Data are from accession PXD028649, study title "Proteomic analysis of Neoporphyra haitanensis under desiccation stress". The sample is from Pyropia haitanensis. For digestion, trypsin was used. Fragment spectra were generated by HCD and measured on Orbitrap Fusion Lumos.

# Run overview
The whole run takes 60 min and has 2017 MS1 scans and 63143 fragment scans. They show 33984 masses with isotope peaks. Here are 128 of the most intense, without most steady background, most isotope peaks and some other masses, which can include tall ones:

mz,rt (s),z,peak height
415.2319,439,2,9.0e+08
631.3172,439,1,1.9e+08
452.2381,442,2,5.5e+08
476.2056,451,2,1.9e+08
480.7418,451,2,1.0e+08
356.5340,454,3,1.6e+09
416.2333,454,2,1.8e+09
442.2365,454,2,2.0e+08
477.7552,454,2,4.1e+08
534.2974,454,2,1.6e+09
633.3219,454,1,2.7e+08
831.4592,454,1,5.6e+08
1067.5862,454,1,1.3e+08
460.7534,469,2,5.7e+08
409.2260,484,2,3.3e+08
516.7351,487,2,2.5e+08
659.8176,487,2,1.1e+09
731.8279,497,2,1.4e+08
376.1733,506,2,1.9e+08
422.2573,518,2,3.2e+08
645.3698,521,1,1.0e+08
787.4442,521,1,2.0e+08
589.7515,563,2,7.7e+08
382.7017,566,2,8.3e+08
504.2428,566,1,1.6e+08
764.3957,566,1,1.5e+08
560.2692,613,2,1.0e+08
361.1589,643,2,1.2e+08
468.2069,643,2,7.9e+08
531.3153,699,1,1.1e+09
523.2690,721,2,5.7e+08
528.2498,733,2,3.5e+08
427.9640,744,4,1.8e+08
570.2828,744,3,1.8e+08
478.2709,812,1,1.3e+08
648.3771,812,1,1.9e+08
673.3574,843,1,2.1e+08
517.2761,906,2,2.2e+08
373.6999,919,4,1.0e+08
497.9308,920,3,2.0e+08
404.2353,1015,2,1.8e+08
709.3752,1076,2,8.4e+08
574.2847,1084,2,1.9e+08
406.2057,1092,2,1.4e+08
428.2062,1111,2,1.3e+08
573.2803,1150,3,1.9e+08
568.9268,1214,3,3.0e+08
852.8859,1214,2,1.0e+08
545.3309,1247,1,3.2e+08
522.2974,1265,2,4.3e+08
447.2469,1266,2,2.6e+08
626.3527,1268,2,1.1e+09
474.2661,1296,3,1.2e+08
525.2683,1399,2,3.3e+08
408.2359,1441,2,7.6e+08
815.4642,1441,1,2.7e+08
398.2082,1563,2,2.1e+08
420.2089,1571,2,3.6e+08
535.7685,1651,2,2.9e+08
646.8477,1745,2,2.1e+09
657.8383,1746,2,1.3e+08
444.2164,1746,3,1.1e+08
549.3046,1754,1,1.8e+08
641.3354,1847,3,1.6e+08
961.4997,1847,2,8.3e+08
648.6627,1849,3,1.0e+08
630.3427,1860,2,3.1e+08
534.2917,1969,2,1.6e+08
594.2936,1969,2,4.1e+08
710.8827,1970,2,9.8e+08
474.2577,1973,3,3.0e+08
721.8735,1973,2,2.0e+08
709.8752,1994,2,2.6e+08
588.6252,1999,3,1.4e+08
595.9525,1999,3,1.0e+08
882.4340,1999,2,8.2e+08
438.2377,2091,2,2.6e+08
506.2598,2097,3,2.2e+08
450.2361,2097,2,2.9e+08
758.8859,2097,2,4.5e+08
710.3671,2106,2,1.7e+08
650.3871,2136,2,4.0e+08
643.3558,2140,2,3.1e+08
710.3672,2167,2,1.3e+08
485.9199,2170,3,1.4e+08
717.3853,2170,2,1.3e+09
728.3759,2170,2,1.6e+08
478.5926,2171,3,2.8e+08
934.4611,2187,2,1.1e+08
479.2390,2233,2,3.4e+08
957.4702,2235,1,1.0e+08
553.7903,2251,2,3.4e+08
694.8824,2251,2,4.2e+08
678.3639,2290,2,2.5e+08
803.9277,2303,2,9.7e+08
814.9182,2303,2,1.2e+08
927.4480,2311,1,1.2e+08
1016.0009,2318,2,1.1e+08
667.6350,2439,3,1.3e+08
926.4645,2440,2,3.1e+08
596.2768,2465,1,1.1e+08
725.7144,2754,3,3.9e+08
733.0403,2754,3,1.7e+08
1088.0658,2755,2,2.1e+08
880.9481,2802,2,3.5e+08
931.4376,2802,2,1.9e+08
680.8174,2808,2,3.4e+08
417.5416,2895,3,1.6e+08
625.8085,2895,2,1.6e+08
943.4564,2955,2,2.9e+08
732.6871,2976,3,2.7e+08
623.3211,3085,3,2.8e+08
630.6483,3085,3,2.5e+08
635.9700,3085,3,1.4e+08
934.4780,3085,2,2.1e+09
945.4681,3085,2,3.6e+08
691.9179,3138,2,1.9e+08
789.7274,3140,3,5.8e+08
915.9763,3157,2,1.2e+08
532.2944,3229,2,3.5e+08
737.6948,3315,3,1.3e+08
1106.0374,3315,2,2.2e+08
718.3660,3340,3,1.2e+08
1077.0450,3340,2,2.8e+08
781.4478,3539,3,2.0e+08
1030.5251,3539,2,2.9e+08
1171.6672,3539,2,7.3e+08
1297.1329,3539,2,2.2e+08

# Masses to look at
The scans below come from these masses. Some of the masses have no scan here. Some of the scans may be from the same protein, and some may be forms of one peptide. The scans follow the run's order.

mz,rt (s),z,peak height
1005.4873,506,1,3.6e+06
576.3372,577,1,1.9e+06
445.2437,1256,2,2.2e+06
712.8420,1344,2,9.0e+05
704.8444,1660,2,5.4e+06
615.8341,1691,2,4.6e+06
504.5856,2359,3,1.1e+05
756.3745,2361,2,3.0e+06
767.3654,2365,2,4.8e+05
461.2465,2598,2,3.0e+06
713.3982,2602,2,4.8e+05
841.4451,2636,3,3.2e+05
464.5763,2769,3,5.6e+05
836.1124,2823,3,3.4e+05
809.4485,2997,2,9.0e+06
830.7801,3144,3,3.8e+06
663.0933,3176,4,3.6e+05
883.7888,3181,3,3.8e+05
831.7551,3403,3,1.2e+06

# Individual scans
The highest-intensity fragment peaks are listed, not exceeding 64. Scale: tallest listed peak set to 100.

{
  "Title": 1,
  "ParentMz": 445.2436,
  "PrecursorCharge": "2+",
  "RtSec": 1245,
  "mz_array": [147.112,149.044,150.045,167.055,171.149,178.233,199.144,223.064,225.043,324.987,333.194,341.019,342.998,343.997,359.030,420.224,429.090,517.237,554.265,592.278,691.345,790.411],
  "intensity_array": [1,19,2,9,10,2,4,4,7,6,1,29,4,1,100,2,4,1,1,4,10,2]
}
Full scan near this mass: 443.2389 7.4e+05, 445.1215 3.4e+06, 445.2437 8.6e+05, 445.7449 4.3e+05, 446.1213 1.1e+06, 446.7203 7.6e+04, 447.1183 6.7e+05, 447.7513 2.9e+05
Peptide: VVVGDSWK
How sure: confident, 99%
From: Uncharacterized protein (I4F81_004157, A0ACC3BU52, Pyropia yezoensis)
Ion assignments: 171.149 (a2); 691.345 (y6); 199.144 (b2); 592.278 (y5); 420.224 (y3); 790.411 (y7); 333.194 (y2); 517.237 (y4-H2O); 147.112 (y1)

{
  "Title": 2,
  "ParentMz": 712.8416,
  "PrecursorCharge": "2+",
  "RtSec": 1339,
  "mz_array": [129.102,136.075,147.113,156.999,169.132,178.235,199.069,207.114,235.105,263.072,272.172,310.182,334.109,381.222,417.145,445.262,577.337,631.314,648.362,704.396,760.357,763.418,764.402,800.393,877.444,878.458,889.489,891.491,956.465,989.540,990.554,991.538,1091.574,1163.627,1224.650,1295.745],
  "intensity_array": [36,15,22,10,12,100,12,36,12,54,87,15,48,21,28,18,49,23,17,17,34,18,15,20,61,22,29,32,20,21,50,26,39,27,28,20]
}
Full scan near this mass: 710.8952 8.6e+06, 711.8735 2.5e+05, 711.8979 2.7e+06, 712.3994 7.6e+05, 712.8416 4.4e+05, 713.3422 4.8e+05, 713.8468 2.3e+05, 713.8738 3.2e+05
Peptide: M(ox)DATLNDAPVAYK
How sure: confident, 99%
From: Uncharacterized protein (I4F81_004157, A0ACC3BU52, Pyropia yezoensis)
Ion assignments: 877.444 (y8); 263.072 (b2); 577.337 (y5); 334.109 (b3); 1091.574 (y10); 129.102 (y1-H2O); 417.145 (b4-H2O); 147.113 (y1); 136.075 (imm. Y)

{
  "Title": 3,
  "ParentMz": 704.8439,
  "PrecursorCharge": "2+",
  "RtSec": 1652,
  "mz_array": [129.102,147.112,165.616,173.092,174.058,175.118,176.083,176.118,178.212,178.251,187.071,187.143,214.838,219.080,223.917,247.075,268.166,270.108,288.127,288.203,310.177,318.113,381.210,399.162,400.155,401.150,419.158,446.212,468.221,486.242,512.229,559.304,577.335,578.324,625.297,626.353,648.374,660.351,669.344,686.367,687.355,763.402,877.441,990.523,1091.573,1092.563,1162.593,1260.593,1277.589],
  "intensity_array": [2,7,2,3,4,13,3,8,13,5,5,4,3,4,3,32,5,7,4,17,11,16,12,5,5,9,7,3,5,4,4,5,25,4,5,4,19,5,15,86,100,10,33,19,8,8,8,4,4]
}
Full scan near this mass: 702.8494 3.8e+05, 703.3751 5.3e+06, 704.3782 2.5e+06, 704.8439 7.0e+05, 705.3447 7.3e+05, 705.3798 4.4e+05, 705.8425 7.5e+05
Against scan 2, this peptide measures about 16.00 Da lighter. The peaks in common include that scan's y1, y5, y8 and y10. Shifted by that mass: that scan's b2 to 247.075, b3 to 318.113.
Peptide: MDATLNDAPVAYK
How sure: confident, 99%
From: Uncharacterized protein (I4F81_004157, A0ACC3BU52, Pyropia yezoensis)
Ion assignments: 877.441 (y8); 247.075 (b2); 577.335 (y5); 990.523 (y9); 648.374 (y6); 318.113 (b3); 381.210 (y3); 310.177 (y2); 763.402 (y7); 401.150 (b4-H2O); 1091.573 (y10); 1162.593 (y11); 419.158 (b4); 147.112 (y1); 268.166 (internal APV); 219.080 (a2); 1260.593 (y12-NH3); 129.102 (y1-H2O)

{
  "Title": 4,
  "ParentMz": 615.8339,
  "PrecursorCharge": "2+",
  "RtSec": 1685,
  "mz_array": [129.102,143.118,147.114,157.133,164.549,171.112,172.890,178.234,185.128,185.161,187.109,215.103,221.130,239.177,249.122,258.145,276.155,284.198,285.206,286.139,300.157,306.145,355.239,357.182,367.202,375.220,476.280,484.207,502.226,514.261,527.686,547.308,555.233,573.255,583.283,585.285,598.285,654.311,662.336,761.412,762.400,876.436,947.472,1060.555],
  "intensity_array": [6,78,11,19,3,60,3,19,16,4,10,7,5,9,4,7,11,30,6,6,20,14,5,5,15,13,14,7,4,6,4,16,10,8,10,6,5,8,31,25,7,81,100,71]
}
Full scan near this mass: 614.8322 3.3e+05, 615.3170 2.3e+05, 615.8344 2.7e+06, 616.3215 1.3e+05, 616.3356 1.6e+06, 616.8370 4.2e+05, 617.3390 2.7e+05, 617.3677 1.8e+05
Peptide: AVLADVDATVEK
How sure: confident, 99%
From: Uncharacterized protein (I4F81_004157, A0ACC3BU52, Pyropia yezoensis)
Ion assignments: 947.472 (y9); 876.436 (y8); 143.118 (a2); 1060.555 (y10); 171.112 (b2); 662.336 (y6); 284.198 (b3); 761.412 (y7); 300.157 (internal LAD); 157.133 (internal LA-CO); 185.128 (internal LA); 547.308 (y5); 476.280 (y4); 375.220 (y3); 276.155 (y2); 147.114 (y1); 187.109 (internal DV-CO); 258.145 (y2-H2O); 215.103 (internal DV); 129.102 (y1-H2O); 286.139 (internal ADV); 355.239 (b4)

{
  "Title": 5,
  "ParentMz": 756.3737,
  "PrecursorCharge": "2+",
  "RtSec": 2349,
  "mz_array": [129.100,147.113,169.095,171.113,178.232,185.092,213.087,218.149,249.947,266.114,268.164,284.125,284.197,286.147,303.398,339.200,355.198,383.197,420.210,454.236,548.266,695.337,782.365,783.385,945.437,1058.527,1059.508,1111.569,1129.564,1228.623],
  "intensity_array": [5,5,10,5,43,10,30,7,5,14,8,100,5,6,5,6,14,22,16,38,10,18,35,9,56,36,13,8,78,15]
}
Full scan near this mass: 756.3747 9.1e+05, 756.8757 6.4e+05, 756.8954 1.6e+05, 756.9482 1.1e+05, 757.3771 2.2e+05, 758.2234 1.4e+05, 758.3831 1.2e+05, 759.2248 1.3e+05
Peptide: DPAVAIYSFQSDAK
How sure: confident, 99%
From: Uncharacterized protein (I4F81_004157, A0ACC3BU52, Pyropia yezoensis)
Ion assignments: 284.125 (b3); 1129.564 (y10); 945.437 (y8); 454.236 (b5); 1058.527 (y9); 782.365 (y7); 213.087 (b2); 383.197 (b4); 695.337 (y6); 420.210 (y4); 1228.623 (y11); 355.198 (a4); 266.114 (b3-H2O); 548.266 (y5); 185.092 (a2); 268.164 (internal PAV); 218.149 (y2); 284.197 (internal VAI); 171.113 (internal AV); 147.113 (y1)

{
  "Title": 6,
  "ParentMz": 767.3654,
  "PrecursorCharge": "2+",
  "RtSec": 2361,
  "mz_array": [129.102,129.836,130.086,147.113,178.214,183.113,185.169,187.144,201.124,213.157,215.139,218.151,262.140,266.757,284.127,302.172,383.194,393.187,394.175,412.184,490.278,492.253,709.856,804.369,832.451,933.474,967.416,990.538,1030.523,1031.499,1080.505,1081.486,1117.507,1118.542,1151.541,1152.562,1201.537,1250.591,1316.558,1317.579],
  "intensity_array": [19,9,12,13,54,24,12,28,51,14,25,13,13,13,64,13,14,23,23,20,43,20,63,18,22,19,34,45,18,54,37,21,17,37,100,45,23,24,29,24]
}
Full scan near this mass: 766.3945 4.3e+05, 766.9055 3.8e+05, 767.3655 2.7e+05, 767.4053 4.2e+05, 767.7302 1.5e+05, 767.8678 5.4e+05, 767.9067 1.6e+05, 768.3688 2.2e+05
Relative to scan 5, the neutral mass is about 21.98 Da heavier. Shared peaks include scan 5's b3, b4, y1 and y2. Shifted by that mass: scan 5's y8 to 967.416, y9 to 1080.505, y10 to 1151.541, y11 to 1250.591.
Peptide: DPAVAIYSFQSDAK + a sodium ion in place of a proton (+21.982 Da) (site open)
How sure: probable, 90%
From: Uncharacterized protein (I4F81_004157, A0ACC3BU52, Pyropia yezoensis)
Ion assignments: 1151.541 (y10); 284.127 (b3); 709.856 (y13 2+); 201.124 (y2-NH3); 1080.505 (y9); 967.416 (y8); 1250.591 (y11); 394.175 (y7-NH3 2+); 129.102 (y1-H2O); 383.194 (b4); 218.151 (y2); 147.113 (y1); 130.086 (y1-NH3)

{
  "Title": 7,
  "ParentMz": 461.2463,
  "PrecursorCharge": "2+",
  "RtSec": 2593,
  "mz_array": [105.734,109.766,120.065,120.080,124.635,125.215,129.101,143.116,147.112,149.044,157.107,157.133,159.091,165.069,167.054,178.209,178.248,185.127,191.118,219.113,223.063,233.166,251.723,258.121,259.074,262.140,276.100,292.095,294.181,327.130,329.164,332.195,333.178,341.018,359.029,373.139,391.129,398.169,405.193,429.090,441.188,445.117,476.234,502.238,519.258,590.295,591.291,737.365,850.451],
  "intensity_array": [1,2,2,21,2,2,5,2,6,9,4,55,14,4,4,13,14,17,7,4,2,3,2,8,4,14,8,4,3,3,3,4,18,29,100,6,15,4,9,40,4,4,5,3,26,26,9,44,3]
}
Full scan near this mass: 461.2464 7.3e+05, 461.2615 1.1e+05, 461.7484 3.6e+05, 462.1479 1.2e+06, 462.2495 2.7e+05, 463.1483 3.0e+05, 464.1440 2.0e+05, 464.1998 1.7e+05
Peptide: ALFAWADK
How sure: confident, 99%
From: Uncharacterized protein (I4F81_004157, A0ACC3BU52, Pyropia yezoensis)
Ion assignments: 157.133 (a2); 737.365 (y6); 519.258 (y4); 590.295 (y5); 120.080 (imm. F); 333.178 (y3); 185.127 (b2); 262.140 (y2); 159.091 (imm. W); 405.193 (internal FAW); 191.118 (internal FA-CO); 147.112 (y1); 476.234 (internal FAWA); 332.195 (b3); 219.113 (internal FA); 329.164 (internal AWA); 502.238 (y4-NH3); 850.451 (y7)

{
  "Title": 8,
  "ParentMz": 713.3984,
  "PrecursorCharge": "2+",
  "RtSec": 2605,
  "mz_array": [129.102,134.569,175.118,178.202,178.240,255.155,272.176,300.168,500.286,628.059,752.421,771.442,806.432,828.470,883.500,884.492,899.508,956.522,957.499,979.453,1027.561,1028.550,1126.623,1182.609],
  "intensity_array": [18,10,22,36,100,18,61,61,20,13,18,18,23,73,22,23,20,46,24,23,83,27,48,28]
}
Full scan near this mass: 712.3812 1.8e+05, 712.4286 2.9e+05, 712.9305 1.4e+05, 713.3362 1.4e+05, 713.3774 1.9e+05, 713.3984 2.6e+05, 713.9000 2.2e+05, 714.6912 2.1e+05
Peptide: WLVAQGGLTPEVR
How sure: confident, 99%
From: Uncharacterized protein (I4F81_012083, A0ACC3CHD1, Pyropia yezoensis)
Ion assignments: 1027.561 (y10); 828.470 (y8); 272.176 (a2); 300.168 (b2); 1126.623 (y11); 956.522 (y9); 175.118 (y1); 500.286 (y4); 771.442 (y7)

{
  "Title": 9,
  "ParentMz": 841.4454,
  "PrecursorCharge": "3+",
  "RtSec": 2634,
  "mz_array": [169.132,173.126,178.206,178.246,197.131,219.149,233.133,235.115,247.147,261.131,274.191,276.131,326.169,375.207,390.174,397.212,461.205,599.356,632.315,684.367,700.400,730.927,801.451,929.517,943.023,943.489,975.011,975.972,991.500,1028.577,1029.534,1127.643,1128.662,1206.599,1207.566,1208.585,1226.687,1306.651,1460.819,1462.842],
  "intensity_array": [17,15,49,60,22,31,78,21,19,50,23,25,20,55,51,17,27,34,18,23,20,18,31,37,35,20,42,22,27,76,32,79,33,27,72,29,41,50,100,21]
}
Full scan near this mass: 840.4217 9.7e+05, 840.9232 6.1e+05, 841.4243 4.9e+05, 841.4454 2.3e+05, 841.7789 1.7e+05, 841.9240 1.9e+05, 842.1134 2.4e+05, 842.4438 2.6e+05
Peptide: M(ox)LEALGM(ox)GNLPHVVVQTTPVEVR
How sure: confident, 99%
From: Uncharacterized protein (I4F81_009395, A0ACC3CAR8, Pyropia yezoensis)
Ion assignments: 1460.819 (y13); 1127.643 (y10); 233.133 (a2); 1028.577 (y9); 390.174 (b3); 261.131 (b2); 975.011 (y18 2+); 1226.687 (y11); 929.517 (y8); 943.023 (y18-CH4SO 2+); 599.356 (y5); 801.451 (y7); 461.205 (b4); 274.191 (y2); 197.131 (b2-CH4SO); 700.400 (y6); 730.927 (y13 2+); 397.212 (b4-CH4SO)

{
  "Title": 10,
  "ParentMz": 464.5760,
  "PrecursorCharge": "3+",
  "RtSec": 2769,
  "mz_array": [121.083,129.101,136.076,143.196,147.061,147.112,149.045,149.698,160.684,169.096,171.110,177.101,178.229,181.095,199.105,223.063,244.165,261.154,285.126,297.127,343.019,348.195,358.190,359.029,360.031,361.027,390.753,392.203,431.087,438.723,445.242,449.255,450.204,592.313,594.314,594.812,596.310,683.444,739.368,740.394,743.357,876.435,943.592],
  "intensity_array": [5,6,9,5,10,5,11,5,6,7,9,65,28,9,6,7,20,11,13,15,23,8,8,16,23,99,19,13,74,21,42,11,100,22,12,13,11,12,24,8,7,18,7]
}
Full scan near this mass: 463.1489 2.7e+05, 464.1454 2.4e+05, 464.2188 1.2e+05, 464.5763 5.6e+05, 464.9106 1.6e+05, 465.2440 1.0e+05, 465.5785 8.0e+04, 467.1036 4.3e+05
Peptide: GFPTIHFFPSGGK
How sure: confident, 99%
From: Uncharacterized protein (I4F81_004157, A0ACC3BU52, Pyropia yezoensis)
Ion assignments: 177.101 (a2); 445.242 (y5); 739.368 (y7); 592.313 (y6); 438.723 (y8 2+); 876.435 (y8); 594.812 (y11 2+ isotope); 594.314 (y11 2+); 261.154 (y3); 348.195 (y4); 129.101 (y1-H2O); 147.112 (y1)

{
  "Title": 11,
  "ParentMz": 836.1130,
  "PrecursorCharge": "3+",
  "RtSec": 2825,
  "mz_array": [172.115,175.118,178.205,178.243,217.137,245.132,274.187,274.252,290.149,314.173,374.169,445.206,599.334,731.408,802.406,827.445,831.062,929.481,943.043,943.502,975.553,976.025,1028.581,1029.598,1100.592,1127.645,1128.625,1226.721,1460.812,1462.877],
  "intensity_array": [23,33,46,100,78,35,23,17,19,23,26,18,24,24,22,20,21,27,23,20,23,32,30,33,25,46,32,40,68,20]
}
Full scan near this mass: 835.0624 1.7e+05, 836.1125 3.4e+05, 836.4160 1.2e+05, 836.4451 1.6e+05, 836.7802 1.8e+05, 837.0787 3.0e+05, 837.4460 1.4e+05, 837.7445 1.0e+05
Relative to scan 9, the neutral mass is about 16.00 Da lighter. Recurring here: that scan's y2, y9, y10 and y13. Shifted by that mass: scan 9's b2 to 245.132, b3 to 374.169, b4 to 445.206.
Peptide: MLEALGM(ox)GNLPHVVVQTTPVEVR
How sure: probable, 90%
From: Uncharacterized protein (I4F81_009395, A0ACC3CAR8, Pyropia yezoensis)
Ion assignments: 217.137 (a2); 1460.812 (y13); 1127.645 (y10); 1226.721 (y11); 245.132 (b2); 175.118 (y1); 1028.581 (y9); 374.169 (b3); 314.173 (internal LEA); 274.187 (y2); 445.206 (b4)

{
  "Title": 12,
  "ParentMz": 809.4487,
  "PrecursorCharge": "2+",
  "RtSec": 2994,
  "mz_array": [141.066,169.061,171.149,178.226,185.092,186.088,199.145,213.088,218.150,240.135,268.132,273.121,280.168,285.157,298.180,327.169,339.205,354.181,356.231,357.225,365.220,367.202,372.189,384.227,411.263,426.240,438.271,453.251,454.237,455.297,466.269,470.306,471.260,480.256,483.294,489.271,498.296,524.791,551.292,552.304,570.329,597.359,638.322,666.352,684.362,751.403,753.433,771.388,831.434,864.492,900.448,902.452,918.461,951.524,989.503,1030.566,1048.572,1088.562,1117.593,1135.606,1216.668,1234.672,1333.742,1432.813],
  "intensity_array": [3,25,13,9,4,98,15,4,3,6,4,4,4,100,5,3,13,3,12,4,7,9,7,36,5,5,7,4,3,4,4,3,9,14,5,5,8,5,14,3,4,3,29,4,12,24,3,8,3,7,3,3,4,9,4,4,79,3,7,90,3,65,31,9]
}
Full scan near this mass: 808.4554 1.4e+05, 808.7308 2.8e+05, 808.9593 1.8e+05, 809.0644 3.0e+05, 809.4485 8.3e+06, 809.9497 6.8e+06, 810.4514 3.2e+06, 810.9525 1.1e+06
Peptide: GQVVVSPSILSADFAK
How sure: confident, 99%
From: Uncharacterized protein (I4F81_005787, A0ACC3BZE2, Pyropia yezoensis)
Ion assignments: 285.157 (b3); 186.088 (b2); 1135.606 (y11); 1048.572 (y10); 1234.672 (y12); 384.227 (b4); 1333.742 (y13); 638.322 (y6); 169.061 (b2-NH3); 751.403 (y7); 199.145 (internal VV); 480.256 (y4); 551.292 (y5); 171.149 (internal VV-CO); 356.231 (a4); 951.524 (y9); 1432.813 (y14); 367.202 (b4-NH3); 498.296 (internal PSILS); 365.220 (y3); 864.492 (y8); 1117.593 (y11-H2O); 411.263 (internal PSIL); 483.294 (b5); 524.791 (y10 2+); 298.180 (internal PSI); 455.297 (a5); 570.329 (b6); 280.168 (internal PSI-H2O); 185.092 (internal SP); 466.269 (b5-NH3); 1030.566 (y10-H2O); 268.132 (b3-NH3); 218.150 (y2); 1216.668 (y12-H2O)

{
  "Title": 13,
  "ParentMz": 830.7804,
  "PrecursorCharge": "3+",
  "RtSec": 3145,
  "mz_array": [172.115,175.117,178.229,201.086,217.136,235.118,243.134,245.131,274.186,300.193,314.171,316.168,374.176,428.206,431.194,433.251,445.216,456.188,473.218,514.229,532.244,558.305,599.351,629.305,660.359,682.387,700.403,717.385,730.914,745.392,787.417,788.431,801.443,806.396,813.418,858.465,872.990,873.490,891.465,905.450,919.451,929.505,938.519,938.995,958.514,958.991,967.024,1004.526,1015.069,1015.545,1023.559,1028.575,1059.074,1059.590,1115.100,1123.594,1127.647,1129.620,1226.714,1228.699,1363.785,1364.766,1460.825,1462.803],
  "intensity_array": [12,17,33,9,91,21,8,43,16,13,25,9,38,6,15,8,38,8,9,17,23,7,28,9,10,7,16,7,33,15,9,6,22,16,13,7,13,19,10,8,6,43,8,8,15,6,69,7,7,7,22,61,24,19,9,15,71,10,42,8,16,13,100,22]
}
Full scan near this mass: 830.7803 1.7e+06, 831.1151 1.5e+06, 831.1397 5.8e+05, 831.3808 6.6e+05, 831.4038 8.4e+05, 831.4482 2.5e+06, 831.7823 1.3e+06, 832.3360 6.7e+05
Compared with scan 11, this peptide measures about 16.00 Da lighter. Shared peaks include scan 11's b3, b4, y1, y2, y9, y10, y11 and y13.
Peptide: MLEALGMGNLPHVVVQTTPVEVR
How sure: confident, 99%
From: Uncharacterized protein (I4F81_009395, A0ACC3CAR8, Pyropia yezoensis)
Ion assignments: 1460.825 (y13); 217.136 (a2); 1127.647 (y10); 967.024 (y18 2+); 1028.575 (y9); 245.131 (b2); 929.505 (y8); 1226.714 (y11); 374.176 (b3); 445.216 (b4); 730.914 (y13 2+); 599.351 (y5); 314.171 (internal LEA); 1059.074 (y20 2+); 1023.559 (y19 2+); 801.443 (y7); 235.118 (internal PH); 873.490 (y16 2+ isotope); 175.117 (y1); 1363.785 (y12); 700.403 (y6); 274.186 (y2); 1123.594 (y21 2+); 958.514 (y18-NH3 2+); 872.990 (y16 2+); 1115.100 (y21-NH3 2+); 201.086 (internal EA); 938.519 (y17 2+); 243.134 (internal LE); 682.387 (y12 2+); 558.305 (b5)

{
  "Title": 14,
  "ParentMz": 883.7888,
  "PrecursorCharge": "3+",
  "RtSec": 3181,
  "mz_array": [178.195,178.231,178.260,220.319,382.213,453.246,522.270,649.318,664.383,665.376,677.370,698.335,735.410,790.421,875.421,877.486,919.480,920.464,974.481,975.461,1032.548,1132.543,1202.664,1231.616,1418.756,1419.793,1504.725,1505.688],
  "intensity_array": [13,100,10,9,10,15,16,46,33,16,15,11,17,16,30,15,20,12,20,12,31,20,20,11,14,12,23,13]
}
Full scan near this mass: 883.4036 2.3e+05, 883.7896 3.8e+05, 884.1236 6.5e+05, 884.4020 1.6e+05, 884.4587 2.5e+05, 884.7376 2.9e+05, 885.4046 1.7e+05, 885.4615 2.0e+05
Peptide: RMDFVPEVSAVDTGIIEIDADTKK
How sure: probable, 90%
From: Uncharacterized protein (I4F81_009395, A0ACC3CAR8, Pyropia yezoensis)
Ion assignments: 649.318 (b5); 1032.548 (y9); 875.421 (b7); 1504.725 (b14); 1202.664 (y11); 1132.543 (b10); 919.480 (y8); 974.481 (b8); 790.421 (y7); 1418.756 (y13); 1231.616 (b11)

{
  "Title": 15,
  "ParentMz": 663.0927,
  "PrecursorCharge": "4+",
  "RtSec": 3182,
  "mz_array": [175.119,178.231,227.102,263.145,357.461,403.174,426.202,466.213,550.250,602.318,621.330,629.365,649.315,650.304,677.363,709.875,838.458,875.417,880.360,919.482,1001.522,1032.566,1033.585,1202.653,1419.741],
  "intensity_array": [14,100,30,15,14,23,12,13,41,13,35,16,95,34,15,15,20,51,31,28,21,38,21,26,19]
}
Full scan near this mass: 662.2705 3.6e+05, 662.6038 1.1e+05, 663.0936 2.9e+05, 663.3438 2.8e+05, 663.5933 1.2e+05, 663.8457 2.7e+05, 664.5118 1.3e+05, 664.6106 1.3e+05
The same neutral mass as scan 14, at another charge and at about the same time. Recurring here: scan 14's b5, b7, y8, y9 and y11.
Peptide: RMDFVPEVSAVDTGIIEIDADTKK
How sure: probable, 90%
From: Uncharacterized protein (I4F81_009395, A0ACC3CAR8, Pyropia yezoensis)
Ion assignments: 649.315 (b5); 875.417 (b7); 550.250 (b4); 1032.566 (y9); 227.102 (internal PE); 919.482 (y8); 1202.653 (y11); 403.174 (b3); 838.458 (y16 2+); 677.363 (y6); 709.875 (y13 2+)

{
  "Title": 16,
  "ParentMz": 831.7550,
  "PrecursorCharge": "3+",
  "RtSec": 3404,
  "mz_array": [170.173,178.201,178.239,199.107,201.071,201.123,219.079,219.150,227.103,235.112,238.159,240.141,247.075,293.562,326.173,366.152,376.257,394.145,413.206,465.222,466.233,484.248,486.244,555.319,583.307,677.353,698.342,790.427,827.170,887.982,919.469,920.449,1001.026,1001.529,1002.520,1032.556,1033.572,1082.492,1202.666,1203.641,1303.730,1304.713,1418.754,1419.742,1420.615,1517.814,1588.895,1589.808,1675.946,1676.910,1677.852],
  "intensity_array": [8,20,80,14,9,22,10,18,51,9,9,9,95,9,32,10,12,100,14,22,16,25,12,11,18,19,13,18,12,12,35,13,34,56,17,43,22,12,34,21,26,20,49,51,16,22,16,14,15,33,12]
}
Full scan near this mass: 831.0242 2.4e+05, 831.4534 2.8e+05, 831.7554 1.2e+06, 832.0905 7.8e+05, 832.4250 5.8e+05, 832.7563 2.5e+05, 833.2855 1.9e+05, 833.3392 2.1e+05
Against scan 15, the neutral mass is about 156.10 Da lighter. Shared peaks include scan 15's y6, y8, y9 and y11. Shifted by that mass: that scan's b3 to 247.075 (b2 here), b4 to 394.145 (b3 here).
Peptide: MDFVPEVSAVDTGIIEIDADTKK
How sure: confident, 99%
From: Uncharacterized protein (I4F81_009395, A0ACC3CAR8, Pyropia yezoensis)
Ion assignments: 394.145 (b3); 247.075 (b2); 1001.529 (y19 2+ isotope); 227.103 (internal PE); 1418.754 (y13); 1032.556 (y9); 919.469 (y8); 1001.026 (y19 2+); 1202.666 (y11); 326.173 (internal VPE); 1303.730 (y12); 1517.814 (y14); 677.353 (y6); 790.427 (y7); 583.307 (internal PEVSAV); 199.107 (internal PE-CO); 413.206 (internal PEVS); 887.982 (y17 2+); 376.257 (y3); 366.152 (a3); 219.079 (a2)

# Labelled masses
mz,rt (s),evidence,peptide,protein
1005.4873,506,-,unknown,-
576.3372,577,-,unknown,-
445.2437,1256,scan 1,VVVGDSWK,Uncharacterized protein (A0ACC3BU52)
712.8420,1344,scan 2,M(ox)DATLNDAPVAYK,Uncharacterized protein (A0ACC3BU52)
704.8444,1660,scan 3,MDATLNDAPVAYK,Uncharacterized protein (A0ACC3BU52)
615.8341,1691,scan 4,AVLADVDATVEK,Uncharacterized protein (A0ACC3BU52)
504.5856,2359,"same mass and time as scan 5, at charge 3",DPAVAIYSFQSDAK,Uncharacterized protein (A0ACC3BU52)
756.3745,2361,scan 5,DPAVAIYSFQSDAK,Uncharacterized protein (A0ACC3BU52)
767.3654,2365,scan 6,DPAVAIYSFQSDAK with a sodium ion in place of a proton (+21.982 Da) (unlocalised),Uncharacterized protein (A0ACC3BU52)
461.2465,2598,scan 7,ALFAWADK,Uncharacterized protein (A0ACC3BU52)
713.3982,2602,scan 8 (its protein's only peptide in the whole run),WLVAQGGLTPEVR,Uncharacterized protein (A0ACC3CHD1) (rests on one peptide)
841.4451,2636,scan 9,M(ox)LEALGM(ox)GNLPHVVVQTTPVEVR,Uncharacterized protein (A0ACC3CAR8)
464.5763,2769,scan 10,GFPTIHFFPSGGK,Uncharacterized protein (A0ACC3BU52)
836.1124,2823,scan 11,MLEALGM(ox)GNLPHVVVQTTPVEVR,Uncharacterized protein (A0ACC3CAR8)
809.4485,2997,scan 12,GQVVVSPSILSADFAK,Uncharacterized protein (A0ACC3BZE2)
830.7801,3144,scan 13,MLEALGMGNLPHVVVQTTPVEVR,Uncharacterized protein (A0ACC3CAR8)
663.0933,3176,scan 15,RMDFVPEVSAVDTGIIEIDADTKK,Uncharacterized protein (A0ACC3CAR8)
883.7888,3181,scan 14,RMDFVPEVSAVDTGIIEIDADTKK,Uncharacterized protein (A0ACC3CAR8)
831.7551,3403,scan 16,MDFVPEVSAVDTGIIEIDADTKK,Uncharacterized protein (A0ACC3CAR8)

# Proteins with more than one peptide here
- Scans 1, 2, 3, 4, 5, 6, 7 and 10: 6 peptides of Uncharacterized protein (I4F81_004157, A0ACC3BU52, Pyropia yezoensis). These scans cover residues 77-88, 292-299, 315-328, 371-378, 425-437 and 440-452 of its 501 residues.
- Scans 9, 11, 13, 14, 15 and 16: 3 peptides of Uncharacterized protein (I4F81_009395, A0ACC3CAR8, Pyropia yezoensis). These scans cover residues 81-127 of its 142 residues.